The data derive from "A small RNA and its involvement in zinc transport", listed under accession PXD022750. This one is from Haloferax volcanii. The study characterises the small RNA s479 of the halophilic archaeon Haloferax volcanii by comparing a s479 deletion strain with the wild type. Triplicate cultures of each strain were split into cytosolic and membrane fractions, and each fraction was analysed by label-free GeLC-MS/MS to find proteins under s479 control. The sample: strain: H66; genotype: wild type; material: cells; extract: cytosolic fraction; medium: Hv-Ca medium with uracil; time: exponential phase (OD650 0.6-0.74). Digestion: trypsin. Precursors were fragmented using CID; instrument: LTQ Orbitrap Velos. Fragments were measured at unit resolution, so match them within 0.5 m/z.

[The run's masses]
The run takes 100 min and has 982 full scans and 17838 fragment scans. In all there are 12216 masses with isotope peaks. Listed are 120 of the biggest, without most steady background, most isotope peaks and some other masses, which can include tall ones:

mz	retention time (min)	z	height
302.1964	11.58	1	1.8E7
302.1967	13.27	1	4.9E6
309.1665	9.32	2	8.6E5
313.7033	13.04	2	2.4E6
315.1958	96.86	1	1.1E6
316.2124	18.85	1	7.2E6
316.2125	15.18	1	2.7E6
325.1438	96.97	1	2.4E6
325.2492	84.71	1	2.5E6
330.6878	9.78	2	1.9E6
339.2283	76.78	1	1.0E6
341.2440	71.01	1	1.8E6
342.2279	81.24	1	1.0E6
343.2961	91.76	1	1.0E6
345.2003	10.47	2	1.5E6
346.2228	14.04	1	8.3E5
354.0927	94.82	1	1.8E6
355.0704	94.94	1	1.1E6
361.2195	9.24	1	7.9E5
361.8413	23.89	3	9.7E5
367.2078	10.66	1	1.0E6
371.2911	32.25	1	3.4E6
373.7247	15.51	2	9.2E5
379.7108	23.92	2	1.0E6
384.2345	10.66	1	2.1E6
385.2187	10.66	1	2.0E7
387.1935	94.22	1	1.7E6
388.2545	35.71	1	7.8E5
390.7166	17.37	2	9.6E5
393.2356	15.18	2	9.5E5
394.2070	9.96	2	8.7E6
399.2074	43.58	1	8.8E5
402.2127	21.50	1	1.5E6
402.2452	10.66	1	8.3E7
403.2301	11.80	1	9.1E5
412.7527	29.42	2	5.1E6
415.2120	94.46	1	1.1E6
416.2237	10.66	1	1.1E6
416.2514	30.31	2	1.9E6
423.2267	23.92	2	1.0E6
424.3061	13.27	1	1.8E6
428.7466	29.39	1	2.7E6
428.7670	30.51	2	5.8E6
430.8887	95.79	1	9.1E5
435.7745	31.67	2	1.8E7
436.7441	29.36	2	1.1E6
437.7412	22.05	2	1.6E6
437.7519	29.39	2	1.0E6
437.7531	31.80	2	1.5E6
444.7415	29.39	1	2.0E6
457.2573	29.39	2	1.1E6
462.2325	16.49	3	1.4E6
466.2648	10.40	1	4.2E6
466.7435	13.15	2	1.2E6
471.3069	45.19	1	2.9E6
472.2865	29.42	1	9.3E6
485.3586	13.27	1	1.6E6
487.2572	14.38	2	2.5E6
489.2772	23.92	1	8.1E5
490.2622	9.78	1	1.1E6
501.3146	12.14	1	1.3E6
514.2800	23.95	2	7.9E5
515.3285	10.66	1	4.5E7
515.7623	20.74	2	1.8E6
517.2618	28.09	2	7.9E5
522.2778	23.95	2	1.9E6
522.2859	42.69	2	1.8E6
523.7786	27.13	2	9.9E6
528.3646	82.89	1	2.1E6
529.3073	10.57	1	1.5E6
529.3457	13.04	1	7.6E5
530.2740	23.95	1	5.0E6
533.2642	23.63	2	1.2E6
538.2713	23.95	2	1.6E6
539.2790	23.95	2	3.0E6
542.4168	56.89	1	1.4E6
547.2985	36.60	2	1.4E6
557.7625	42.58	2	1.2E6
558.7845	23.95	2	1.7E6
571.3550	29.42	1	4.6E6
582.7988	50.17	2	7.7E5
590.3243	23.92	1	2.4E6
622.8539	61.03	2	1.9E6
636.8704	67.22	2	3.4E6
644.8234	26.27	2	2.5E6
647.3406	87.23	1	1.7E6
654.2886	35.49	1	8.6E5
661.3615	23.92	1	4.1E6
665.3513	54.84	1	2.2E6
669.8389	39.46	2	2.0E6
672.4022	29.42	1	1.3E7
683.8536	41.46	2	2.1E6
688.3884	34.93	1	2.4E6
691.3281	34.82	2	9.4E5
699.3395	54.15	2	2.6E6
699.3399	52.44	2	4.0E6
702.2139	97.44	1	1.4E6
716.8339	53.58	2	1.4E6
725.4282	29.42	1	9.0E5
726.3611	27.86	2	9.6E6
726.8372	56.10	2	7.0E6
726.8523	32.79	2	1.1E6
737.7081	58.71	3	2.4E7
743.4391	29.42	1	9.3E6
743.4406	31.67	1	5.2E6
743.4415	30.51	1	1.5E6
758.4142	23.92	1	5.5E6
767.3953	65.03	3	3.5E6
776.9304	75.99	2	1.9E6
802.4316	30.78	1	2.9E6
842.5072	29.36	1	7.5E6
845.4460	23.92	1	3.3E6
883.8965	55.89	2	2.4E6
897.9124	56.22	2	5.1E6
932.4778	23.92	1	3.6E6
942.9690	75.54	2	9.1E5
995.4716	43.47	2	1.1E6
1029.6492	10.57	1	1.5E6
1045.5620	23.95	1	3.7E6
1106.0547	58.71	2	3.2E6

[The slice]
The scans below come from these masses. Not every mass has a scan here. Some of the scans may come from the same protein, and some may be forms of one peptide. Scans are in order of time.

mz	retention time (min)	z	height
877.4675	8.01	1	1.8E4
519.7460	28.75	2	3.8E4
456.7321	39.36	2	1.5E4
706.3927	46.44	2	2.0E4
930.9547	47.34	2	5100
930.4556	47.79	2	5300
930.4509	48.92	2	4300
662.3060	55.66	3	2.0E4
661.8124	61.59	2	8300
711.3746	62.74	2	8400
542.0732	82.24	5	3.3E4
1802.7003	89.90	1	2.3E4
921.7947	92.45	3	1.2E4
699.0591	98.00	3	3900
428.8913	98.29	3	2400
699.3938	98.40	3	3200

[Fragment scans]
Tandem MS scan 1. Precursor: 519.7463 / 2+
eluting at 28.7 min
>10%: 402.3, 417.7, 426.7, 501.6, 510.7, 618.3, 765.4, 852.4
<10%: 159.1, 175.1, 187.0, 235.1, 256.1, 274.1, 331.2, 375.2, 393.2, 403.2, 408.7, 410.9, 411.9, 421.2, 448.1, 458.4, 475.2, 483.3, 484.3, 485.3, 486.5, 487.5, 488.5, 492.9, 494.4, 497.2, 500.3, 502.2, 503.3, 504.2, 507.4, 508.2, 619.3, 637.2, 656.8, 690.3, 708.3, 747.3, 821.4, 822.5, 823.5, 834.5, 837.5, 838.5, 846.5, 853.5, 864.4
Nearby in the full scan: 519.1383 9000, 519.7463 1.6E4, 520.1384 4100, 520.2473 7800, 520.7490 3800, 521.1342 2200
Matched peaks:
175.1 y1
331.2 y3
402.3 y4
618.3 y6
765.4 y7
852.4 y8
426.7 y8²⁺
187.0 b2
274.1 b3
421.2 b4
637.2 b6
708.3 b7
864.4 b9
834.5 y8-H2O
417.7 y8-H2O²⁺
504.2 b5-H2O
690.3 b7-H2O
510.7 parent-H2O²⁺
853.5 y8 isotope
Best match: GESFTDAGVR (0.99)
Source protein: NUDIX hydrolase (JK351_12410, A0A8T5C4J2)

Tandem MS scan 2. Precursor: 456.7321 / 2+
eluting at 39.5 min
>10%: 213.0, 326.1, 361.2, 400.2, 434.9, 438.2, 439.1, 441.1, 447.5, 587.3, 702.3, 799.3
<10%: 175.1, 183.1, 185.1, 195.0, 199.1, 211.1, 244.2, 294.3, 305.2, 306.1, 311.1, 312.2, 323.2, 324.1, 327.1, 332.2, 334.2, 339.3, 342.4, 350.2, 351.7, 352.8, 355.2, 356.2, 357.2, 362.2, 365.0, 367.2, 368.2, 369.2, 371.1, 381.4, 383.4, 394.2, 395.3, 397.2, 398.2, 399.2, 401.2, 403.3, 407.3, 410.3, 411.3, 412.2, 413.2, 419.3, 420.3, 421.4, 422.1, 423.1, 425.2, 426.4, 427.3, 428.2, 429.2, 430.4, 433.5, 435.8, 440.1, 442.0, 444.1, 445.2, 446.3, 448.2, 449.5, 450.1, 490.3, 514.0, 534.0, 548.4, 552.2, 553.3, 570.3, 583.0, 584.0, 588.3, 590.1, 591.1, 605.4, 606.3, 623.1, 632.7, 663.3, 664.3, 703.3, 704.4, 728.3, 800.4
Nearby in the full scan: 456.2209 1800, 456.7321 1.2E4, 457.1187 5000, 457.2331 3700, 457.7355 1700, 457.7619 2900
Matched peaks:
361.2 y2
490.3 y3
587.3 y4
702.3 y5
351.7 y5²⁺
799.3 y6
400.2 y6²⁺
211.1 b2
326.1 b3
552.2 b5
570.3 y4-NH3
183.1 a2
447.5 parent-H2O²⁺
362.2 y2 isotope
553.3 b5 isotope
588.3 y4 isotope
703.3 y5 isotope
800.4 y6 isotope
Best match: LPDPEWR (0.99)
Source protein: NUDIX hydrolase (JK351_12410, A0A8T5C4J2)

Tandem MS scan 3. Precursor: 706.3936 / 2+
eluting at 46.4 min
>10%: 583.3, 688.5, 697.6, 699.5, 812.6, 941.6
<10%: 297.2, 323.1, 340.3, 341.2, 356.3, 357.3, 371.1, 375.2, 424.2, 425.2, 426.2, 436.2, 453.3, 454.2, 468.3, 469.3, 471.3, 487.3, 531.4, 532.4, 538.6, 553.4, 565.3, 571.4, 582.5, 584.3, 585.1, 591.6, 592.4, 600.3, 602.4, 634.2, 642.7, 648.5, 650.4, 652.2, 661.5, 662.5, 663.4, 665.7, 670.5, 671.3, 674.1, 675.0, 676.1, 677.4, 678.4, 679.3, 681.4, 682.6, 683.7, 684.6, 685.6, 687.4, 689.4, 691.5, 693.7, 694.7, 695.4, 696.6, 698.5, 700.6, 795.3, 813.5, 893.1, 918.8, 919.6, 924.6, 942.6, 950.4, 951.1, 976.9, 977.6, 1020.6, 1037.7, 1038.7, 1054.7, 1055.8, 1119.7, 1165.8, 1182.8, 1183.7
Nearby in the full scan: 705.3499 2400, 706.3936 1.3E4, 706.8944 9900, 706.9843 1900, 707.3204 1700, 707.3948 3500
Matched peaks:
375.2 y3
531.4 y5
699.5 y7
812.6 y8
941.6 y9
1054.7 y10
1182.8 y11
642.7 y12²⁺
471.3 b4
600.3 b5
681.4 y7-H2O
341.2 b3-NH3
453.3 b4-H2O
454.2 b4-NH3
582.5 b5-H2O
583.3 b5-NH3
695.4 b6-H2O
697.6 parent-H2O²⁺
532.4 y5 isotope
584.3 b5-NH3 isotope
682.6 y7-H2O isotope
700.6 y7 isotope
813.5 y8 isotope
942.6 y9 isotope
1055.8 y10 isotope
1183.7 y11 isotope
Best match: QTQLELPAGVVEK (0.99)
Source protein: NUDIX hydrolase (JK351_12410, A0A8T5C4J2)

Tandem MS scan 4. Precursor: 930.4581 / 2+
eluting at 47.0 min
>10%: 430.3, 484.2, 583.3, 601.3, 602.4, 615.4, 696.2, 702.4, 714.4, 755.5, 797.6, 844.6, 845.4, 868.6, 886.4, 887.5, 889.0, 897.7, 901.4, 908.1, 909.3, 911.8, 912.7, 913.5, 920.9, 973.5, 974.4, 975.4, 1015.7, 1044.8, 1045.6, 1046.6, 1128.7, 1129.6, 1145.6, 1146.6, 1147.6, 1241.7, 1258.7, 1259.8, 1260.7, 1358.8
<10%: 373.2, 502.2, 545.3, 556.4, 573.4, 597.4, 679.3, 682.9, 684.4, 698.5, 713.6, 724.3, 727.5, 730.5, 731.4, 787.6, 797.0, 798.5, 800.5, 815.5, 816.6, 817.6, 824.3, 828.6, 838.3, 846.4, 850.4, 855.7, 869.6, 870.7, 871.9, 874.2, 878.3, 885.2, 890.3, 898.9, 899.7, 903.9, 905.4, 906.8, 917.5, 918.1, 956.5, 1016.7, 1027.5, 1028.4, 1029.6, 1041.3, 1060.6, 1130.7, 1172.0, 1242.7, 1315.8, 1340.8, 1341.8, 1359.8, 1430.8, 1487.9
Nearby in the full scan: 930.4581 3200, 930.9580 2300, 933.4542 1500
Matched peaks:
373.2 y3
430.3 y4
545.3 y5
845.4 y8
974.4 y9
1045.6 y10
1146.6 y11
1259.8 y12
1358.8 y13
502.2 b5
601.3 b6
714.4 b7
815.5 b8
886.4 b9
1015.7 b10
1258.7 b12
1315.8 b13
1430.8 b14
1487.9 b15
956.5 y9-H2O
1027.5 y10-H2O
1028.4 y10-NH3
1128.7 y11-H2O
1340.8 y13-H2O
484.2 b5-H2O
583.3 b6-H2O
797.6 b8-H2O
868.6 b9-H2O
573.4 a6
787.6 a8
1241.7 b12-NH3 or y12-H2O
798.5 b8-H2O isotope
846.4 y8 isotope
869.6 b9-H2O isotope
975.4 y9 isotope
1016.7 b10 isotope
1029.6 y10-NH3 isotope
1046.6 y10 isotope
1147.6 y11 isotope
1260.7 y12 isotope
1359.8 y13 isotope
Best match: VSSDLVITAENEGN(+0.98)GPTR (0.99)
Source protein: Methyltransferase domain-containing protein (JK351_02255, A0A8T5BVS7)

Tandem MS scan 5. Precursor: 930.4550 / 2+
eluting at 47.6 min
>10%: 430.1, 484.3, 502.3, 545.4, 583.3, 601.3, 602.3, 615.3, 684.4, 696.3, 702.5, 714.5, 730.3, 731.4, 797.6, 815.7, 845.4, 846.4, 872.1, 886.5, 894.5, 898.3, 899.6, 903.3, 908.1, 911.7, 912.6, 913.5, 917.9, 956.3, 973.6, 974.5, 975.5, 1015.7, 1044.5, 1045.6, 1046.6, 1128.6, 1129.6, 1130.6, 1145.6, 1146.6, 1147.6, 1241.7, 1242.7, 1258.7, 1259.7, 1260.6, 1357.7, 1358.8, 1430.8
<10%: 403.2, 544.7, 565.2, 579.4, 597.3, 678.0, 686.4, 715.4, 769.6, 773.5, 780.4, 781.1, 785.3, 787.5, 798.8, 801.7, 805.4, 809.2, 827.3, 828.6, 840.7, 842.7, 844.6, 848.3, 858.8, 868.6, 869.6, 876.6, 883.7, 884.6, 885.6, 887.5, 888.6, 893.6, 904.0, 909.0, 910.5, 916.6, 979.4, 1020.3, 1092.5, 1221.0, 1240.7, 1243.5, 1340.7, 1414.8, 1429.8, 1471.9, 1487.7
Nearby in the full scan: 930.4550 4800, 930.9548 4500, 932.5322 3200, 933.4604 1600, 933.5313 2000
The same precursor as scan 4. Shared peaks include that scan's y4, y5, y8, y9, y10, y11, y12 and y13.
Matched peaks:
430.1 y4
545.4 y5
731.4 y7
845.4 y8
974.5 y9
1045.6 y10
1146.6 y11
1259.7 y12
1358.8 y13
1471.9 y14
502.3 b5
601.3 b6
714.5 b7
815.7 b8
886.5 b9
1015.7 b10
1129.6 b11
1258.7 b12
1430.8 b14
1487.7 b15
827.3 y8-H2O
1128.6 y11-H2O
1340.7 y13-H2O
484.3 b5-H2O
583.3 b6-H2O
696.3 b7-H2O
797.6 b8-H2O
868.6 b9-H2O
1240.7 b12-H2O
686.4 a7
787.5 a8
1241.7 b12-NH3 or y12-H2O
715.4 b7 isotope
798.8 b8-H2O isotope
846.4 y8 isotope
869.6 b9-H2O isotope
887.5 b9 isotope
975.5 y9 isotope
1046.6 y10 isotope
1147.6 y11 isotope
1260.6 y12 isotope
Best match: VSSDLVITAENEGN(+0.98)GPTR (0.99)
Source protein: Methyltransferase domain-containing protein (JK351_02255, A0A8T5BVS7)

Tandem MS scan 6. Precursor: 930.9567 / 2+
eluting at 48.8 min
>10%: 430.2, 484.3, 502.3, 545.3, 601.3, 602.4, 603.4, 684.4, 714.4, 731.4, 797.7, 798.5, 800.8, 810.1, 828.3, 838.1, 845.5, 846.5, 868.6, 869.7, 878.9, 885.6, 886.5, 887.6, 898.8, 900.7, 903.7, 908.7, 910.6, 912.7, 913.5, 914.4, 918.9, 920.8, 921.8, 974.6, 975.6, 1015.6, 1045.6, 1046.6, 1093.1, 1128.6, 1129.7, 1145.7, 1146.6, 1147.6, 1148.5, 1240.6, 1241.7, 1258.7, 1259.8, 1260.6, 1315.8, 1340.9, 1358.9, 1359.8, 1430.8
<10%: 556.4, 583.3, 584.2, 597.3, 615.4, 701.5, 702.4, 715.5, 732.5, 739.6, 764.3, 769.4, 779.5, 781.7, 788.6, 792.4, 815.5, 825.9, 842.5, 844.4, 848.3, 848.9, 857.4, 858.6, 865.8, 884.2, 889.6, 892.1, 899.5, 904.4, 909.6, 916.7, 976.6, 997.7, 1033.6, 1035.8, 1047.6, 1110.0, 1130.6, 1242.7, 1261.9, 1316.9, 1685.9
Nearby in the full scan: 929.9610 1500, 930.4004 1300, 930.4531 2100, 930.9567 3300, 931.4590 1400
Matched peaks:
430.2 y4
545.3 y5
602.4 y6
731.4 y7
845.5 y8
974.6 y9
1045.6 y10
1146.6 y11
1259.8 y12
1358.9 y13
502.3 b5
601.3 b6
815.5 b8
886.5 b9
1015.6 b10
1258.7 b12
1315.8 b13
1430.8 b14
1685.9 b17
1128.6 y11-H2O
484.3 b5-H2O
583.3 b6-H2O
797.7 b8-H2O
868.6 b9-H2O
997.7 b10-H2O
1240.6 b12-H2O
714.4 b7 or y7-NH3
921.8 parent-H2O²⁺
603.4 y6 isotope
846.5 y8 isotope
975.6 y9 isotope
1046.6 y10 isotope
1147.6 y11 isotope
1241.7 b12-H2O isotope
1260.6 y12 isotope
1316.9 b13 isotope
1359.8 y13 isotope
Best match: VSSDLVITAENEGN(+0.98)GPTR via the M+1 peak (0.90)
Source protein: Methyltransferase domain-containing protein (JK351_02255, A0A8T5BVS7)

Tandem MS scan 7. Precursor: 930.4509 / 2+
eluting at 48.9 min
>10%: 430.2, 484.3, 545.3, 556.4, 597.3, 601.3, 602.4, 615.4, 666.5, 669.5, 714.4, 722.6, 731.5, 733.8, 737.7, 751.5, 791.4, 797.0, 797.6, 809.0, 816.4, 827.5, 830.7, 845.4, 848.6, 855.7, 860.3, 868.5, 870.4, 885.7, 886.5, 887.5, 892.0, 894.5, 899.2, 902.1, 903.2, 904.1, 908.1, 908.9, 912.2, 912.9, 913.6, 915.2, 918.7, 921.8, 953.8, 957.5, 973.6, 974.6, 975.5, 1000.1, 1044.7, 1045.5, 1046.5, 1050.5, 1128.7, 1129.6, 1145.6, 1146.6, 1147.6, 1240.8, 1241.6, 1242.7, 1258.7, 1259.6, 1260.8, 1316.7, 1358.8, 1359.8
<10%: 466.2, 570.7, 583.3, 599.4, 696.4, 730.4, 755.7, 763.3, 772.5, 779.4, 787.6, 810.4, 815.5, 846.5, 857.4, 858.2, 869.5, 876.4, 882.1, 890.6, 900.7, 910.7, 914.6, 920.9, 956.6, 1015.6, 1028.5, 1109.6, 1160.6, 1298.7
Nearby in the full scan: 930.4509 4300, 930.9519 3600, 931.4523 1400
The same precursor as scan 5. Shared peaks include scan 5's b12, y4, y5, y8, y10, y11, y12 and y13.
Matched peaks:
430.2 y4
545.3 y5
602.4 y6
845.4 y8
1045.5 y10
1146.6 y11
1259.6 y12
1358.8 y13
601.3 b6
714.4 b7
815.5 b8
886.5 b9
1015.6 b10
1258.7 b12
957.5 y9-NH3
1028.5 y10-NH3
484.3 b5-H2O
583.3 b6-H2O
696.4 b7-H2O
797.6 b8-H2O
868.5 b9-H2O
1298.7 b13-NH3
1241.6 b12-NH3 or y12-H2O
846.5 y8 isotope
869.5 b9-H2O isotope
887.5 b9 isotope
1046.5 y10 isotope
1147.6 y11 isotope
1260.8 y12 isotope
Best match: VSSDLVITAENEGN(+0.98)GPTR (0.95)
Source protein: Methyltransferase domain-containing protein (JK351_02255, A0A8T5BVS7)

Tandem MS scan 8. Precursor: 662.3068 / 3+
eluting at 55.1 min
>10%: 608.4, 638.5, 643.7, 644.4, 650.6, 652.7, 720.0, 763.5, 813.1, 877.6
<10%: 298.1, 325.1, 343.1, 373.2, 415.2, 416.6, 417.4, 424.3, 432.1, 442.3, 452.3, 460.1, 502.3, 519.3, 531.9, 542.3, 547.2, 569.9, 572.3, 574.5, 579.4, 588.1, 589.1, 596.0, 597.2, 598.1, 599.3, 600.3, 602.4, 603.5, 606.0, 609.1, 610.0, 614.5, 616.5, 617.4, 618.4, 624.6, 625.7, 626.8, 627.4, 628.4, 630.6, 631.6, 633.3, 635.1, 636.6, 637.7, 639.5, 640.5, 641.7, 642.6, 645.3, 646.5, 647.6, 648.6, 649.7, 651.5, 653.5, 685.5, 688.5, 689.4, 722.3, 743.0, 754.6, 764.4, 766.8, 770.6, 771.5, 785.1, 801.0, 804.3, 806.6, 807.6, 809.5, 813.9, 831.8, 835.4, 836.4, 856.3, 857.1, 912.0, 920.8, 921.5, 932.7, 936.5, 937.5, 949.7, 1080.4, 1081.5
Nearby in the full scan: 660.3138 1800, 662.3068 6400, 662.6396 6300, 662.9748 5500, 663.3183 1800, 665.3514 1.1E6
Matched peaks:
685.5 y5
638.5 y10²⁺
720.0 y11²⁺
763.5 y12²⁺
813.1 y13²⁺
877.6 y14²⁺
614.5 y15³⁺
547.2 b6
650.6 b12²⁺
608.4 y15-H2O³⁺
Best match: SGSEVSYVNDDFPLYHR (0.99)
Source protein: Methyltransferase domain-containing protein (JK351_02255, A0A8T5BVS7)

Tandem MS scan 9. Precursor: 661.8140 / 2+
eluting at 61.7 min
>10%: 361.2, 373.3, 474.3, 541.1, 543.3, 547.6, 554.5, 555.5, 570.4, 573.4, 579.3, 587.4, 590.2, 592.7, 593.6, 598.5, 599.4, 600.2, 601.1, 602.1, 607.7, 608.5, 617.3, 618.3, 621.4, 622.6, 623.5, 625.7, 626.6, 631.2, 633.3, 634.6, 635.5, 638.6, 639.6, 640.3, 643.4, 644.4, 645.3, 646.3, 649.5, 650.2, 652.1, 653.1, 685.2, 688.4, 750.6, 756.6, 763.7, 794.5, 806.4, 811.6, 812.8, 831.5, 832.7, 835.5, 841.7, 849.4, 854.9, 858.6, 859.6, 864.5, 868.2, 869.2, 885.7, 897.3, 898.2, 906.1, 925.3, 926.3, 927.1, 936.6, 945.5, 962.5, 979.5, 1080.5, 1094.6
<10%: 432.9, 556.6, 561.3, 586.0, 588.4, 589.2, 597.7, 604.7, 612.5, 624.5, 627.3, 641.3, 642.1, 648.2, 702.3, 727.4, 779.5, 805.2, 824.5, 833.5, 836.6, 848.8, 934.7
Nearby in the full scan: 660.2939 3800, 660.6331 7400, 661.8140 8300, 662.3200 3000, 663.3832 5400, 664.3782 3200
Matched peaks:
361.2 y3
474.3 y4
621.4 y5
864.5 y7
979.5 y8
1094.6 y9
702.3 b6
849.4 b7
962.5 b8 or y8-NH3
653.1 parent-H2O²⁺
Best match: DLDDNEFLSVR (0.99)
Source protein: NUDIX hydrolase (JK351_12410, A0A8T5C4J2)

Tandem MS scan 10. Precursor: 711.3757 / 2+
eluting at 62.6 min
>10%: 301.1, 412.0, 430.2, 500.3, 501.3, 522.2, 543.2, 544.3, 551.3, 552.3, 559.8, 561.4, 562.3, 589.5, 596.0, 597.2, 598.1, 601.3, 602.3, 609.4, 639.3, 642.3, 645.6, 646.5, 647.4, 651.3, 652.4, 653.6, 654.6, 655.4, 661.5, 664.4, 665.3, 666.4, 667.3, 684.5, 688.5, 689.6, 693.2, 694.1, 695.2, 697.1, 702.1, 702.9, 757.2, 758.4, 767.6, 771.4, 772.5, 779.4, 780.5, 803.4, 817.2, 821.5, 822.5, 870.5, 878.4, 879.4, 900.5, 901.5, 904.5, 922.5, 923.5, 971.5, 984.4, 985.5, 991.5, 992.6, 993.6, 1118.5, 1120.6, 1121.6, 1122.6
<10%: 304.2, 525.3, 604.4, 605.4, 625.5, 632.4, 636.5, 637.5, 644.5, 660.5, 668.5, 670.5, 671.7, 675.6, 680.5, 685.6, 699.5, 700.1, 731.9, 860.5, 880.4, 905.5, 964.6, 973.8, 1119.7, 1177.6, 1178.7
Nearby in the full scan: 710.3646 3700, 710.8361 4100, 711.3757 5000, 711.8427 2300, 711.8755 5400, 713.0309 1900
Matched peaks:
500.3 y4
601.3 y5
771.4 y7
900.5 y8
971.5 y9
1118.5 y10
559.8 y10²⁺
609.4 y11²⁺
522.2 b5
651.3 b6
821.5 b8
922.5 b9
904.5 b9-H2O
702.1 parent-H2O²⁺
501.3 y4 isotope
602.3 y5 isotope
652.4 b6 isotope
772.5 y7 isotope
822.5 b8 isotope
901.5 y8 isotope
905.5 b9-H2O isotope
923.5 b9 isotope
1119.7 y10 isotope
Best match: GFVFAEGLTPVER (0.99)
Source protein: NUDIX hydrolase (JK351_12410, A0A8T5C4J2)

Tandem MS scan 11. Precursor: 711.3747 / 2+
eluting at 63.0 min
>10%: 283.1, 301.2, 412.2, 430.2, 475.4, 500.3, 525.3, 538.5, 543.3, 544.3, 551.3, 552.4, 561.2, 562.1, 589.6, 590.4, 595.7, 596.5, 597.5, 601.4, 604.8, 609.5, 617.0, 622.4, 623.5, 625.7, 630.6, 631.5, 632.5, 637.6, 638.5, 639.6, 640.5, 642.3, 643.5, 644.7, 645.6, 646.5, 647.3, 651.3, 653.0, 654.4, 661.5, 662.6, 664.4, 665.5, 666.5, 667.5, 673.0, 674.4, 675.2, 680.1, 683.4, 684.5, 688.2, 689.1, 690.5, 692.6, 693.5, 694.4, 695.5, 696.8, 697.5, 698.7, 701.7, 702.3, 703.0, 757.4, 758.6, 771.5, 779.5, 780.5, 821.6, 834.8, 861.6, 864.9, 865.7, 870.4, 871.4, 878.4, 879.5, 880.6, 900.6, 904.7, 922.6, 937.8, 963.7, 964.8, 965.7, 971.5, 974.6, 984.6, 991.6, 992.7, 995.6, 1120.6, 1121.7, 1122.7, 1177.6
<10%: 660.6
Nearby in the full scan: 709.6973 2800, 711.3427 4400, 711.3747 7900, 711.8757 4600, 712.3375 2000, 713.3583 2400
The same precursor as scan 10 and at about the same time. Shared peaks include that scan's b8, b9, y4, y5, y7, y8, y9 and y11²⁺.
Matched peaks:
500.3 y4
601.4 y5
771.5 y7
900.6 y8
971.5 y9
609.5 y11²⁺
651.3 b6
821.6 b8
922.6 b9
702.3 parent-H2O²⁺
Best match: GFVFAEGLTPVER (0.90)
Source protein: NUDIX hydrolase (JK351_12410, A0A8T5C4J2)

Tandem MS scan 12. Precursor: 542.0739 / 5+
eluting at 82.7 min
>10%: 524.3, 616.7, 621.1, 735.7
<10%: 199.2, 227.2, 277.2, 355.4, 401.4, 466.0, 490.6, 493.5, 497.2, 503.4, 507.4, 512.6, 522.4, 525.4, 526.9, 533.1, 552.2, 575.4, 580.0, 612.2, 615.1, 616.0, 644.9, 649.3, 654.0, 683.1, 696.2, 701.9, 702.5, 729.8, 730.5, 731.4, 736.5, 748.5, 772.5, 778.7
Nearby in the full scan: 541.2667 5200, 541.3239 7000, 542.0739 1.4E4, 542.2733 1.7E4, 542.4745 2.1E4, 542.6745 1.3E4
Matched peaks: no ion series assigned
Best match: none found

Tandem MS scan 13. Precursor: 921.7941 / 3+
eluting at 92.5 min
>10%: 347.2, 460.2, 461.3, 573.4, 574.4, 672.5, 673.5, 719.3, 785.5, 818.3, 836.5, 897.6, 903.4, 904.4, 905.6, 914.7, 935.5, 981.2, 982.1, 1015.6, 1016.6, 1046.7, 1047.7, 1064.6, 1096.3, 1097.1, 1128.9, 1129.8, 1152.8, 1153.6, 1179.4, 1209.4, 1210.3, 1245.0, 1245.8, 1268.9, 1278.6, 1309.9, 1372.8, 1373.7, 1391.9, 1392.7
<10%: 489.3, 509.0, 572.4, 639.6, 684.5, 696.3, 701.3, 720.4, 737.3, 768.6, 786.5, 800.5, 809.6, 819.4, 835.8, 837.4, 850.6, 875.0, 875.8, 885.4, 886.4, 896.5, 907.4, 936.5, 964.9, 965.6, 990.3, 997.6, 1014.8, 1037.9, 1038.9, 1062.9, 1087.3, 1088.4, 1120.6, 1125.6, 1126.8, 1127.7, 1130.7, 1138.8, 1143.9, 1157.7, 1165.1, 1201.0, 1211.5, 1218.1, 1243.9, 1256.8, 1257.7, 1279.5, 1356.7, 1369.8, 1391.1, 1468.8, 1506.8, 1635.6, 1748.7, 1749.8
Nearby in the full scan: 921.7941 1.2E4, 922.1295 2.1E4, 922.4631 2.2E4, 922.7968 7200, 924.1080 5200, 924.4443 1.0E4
Matched peaks:
347.2 y3
460.2 y4
573.4 y5
672.5 y6
785.5 y7
914.7 y8
1015.6 y9
1257.7 y11
1372.8 y12
850.6 y15²⁺
964.9 y17²⁺
737.3 b6
836.5 b7
935.5 b8
1179.4 b10
1278.6 b11
696.3 b12²⁺
1506.8 b13
1635.6 b14
1748.7 b15
875.0 b15²⁺
990.3 b17²⁺
1046.7 b18²⁺
1096.3 b19²⁺
1152.8 b20²⁺
1209.4 b21²⁺
1245.0 b22²⁺
768.6 y7-NH3
897.6 y8-NH3
997.6 y9-H2O
1468.8 y13-NH3
489.3 b4-H2O
719.3 b6-H2O
981.2 b17-H2O²⁺
907.4 a8
818.3 b14²⁺ or b7-H2O
1128.9 y10 or y20²⁺
461.3 y4 isotope
574.4 y5 isotope
673.5 y6 isotope
720.4 b6-H2O isotope
786.5 y7 isotope
837.4 b7 isotope
936.5 b8 isotope
1016.6 y9 isotope
1279.5 b11 isotope
1373.7 y12 isotope
1749.8 b15 isotope
Best match: EVDYDDVVEDVIDELTELVLLAEK (0.99)
Source protein: Probable bifunctional folylpolyglutamate synthase/dihydropteroate synthase (folCP, D4GW05)

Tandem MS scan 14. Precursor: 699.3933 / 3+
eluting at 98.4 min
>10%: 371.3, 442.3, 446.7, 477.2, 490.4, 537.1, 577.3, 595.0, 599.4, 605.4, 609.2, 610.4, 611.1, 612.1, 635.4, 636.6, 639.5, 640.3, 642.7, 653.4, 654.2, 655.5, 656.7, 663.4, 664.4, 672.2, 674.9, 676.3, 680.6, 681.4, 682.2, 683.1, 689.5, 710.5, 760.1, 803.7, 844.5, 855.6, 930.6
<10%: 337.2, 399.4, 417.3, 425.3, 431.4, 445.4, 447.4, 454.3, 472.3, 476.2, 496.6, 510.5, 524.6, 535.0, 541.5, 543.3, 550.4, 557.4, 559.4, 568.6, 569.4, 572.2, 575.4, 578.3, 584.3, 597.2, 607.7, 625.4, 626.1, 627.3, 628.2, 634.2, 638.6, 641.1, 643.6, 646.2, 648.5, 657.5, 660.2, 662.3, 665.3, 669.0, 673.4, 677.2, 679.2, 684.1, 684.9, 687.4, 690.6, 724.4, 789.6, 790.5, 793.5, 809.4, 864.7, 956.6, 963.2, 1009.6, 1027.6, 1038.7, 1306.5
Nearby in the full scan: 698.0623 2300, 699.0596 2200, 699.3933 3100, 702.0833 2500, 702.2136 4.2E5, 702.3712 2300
Matched peaks:
577.3 y5
676.3 y6
789.6 y7
963.2 y18²⁺
609.2 b6
680.6 b7
793.5 b8
654.2 b13²⁺
710.5 b14²⁺
760.1 b15²⁺
803.7 b16²⁺
472.3 y4-H2O
490.4 y4 or b10²⁺
578.3 y5 isotope
677.2 y6 isotope
Best match: VAPVIEAIADLDVLVSVDTR via the M+1 peak (0.90)
Source protein: Probable bifunctional folylpolyglutamate synthase/dihydropteroate synthase (folCP, D4GW05)

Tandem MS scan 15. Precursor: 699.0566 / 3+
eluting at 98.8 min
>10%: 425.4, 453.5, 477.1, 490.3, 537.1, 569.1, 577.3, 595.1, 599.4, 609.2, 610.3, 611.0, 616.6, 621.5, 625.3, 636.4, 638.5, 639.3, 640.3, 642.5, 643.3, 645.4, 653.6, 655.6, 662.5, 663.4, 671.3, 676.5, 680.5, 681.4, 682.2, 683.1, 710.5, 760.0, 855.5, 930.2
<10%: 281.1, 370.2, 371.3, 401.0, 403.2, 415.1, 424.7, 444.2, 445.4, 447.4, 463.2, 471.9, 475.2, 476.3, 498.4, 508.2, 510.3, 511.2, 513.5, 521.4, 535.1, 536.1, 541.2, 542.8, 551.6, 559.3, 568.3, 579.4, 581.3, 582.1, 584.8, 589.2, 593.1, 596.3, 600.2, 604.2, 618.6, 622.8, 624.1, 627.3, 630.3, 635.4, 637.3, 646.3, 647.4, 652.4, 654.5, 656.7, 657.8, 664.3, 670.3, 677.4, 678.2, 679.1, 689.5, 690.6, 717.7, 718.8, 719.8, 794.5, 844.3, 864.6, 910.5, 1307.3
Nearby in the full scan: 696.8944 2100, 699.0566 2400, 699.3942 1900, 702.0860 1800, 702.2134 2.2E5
Matched peaks:
490.3 y4
577.3 y5
676.5 y6
616.6 y11²⁺
609.2 b6
680.5 b7
864.6 b9
710.5 b14²⁺
760.0 b15²⁺
662.5 b7-H2O
Best match: VAPVIEAIADLDVLVSVDTR (0.90)
Source protein: Probable bifunctional folylpolyglutamate synthase/dihydropteroate synthase (folCP, D4GW05)

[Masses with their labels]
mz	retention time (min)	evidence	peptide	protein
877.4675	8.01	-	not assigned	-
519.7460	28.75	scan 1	GESFTDAGVR	NUDIX hydrolase (A0A8T5C4J2)
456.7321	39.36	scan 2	LPDPEWR	NUDIX hydrolase (A0A8T5C4J2)
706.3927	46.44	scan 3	QTQLELPAGVVEK	NUDIX hydrolase (A0A8T5C4J2)
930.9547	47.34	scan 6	VSSDLVITAENEGN(+0.98)GPTR via the M+1 peak	Methyltransferase domain-containing protein (A0A8T5BVS7)
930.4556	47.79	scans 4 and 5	VSSDLVITAENEGN(+0.98)GPTR	Methyltransferase domain-containing protein (A0A8T5BVS7)
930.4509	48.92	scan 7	VSSDLVITAENEGN(+0.98)GPTR	Methyltransferase domain-containing protein (A0A8T5BVS7)
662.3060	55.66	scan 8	SGSEVSYVNDDFPLYHR	Methyltransferase domain-containing protein (A0A8T5BVS7)
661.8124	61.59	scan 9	DLDDNEFLSVR	NUDIX hydrolase (A0A8T5C4J2)
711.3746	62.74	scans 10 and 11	GFVFAEGLTPVER	NUDIX hydrolase (A0A8T5C4J2)
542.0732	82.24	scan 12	not assigned	-
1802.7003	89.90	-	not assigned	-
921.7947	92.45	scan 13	EVDYDDVVEDVIDELTELVLLAEK	folCP
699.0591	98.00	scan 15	VAPVIEAIADLDVLVSVDTR	folCP
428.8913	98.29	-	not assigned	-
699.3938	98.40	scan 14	VAPVIEAIADLDVLVSVDTR via the M+1 peak	folCP

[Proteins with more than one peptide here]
- Scans 1, 2, 3, 9, 10 and 11: 5 peptides of NUDIX hydrolase (JK351_12410, A0A8T5C4J2). These scans cover residues 11-17, 78-100 and 131-154 of its 187 residues.
- Scans 4, 5, 6, 7 and 8: 2 peptides of Methyltransferase domain-containing protein (JK351_02255, A0A8T5BVS7). These scans cover residues 139-156 and 159-175 of its 205 residues.
- Scans 13, 14 and 15: 2 peptides of Probable bifunctional folylpolyglutamate synthase/dihydropteroate synthase (folCP, D4GW05). These scans cover residues 632-651 and 704-727 of its 838 residues.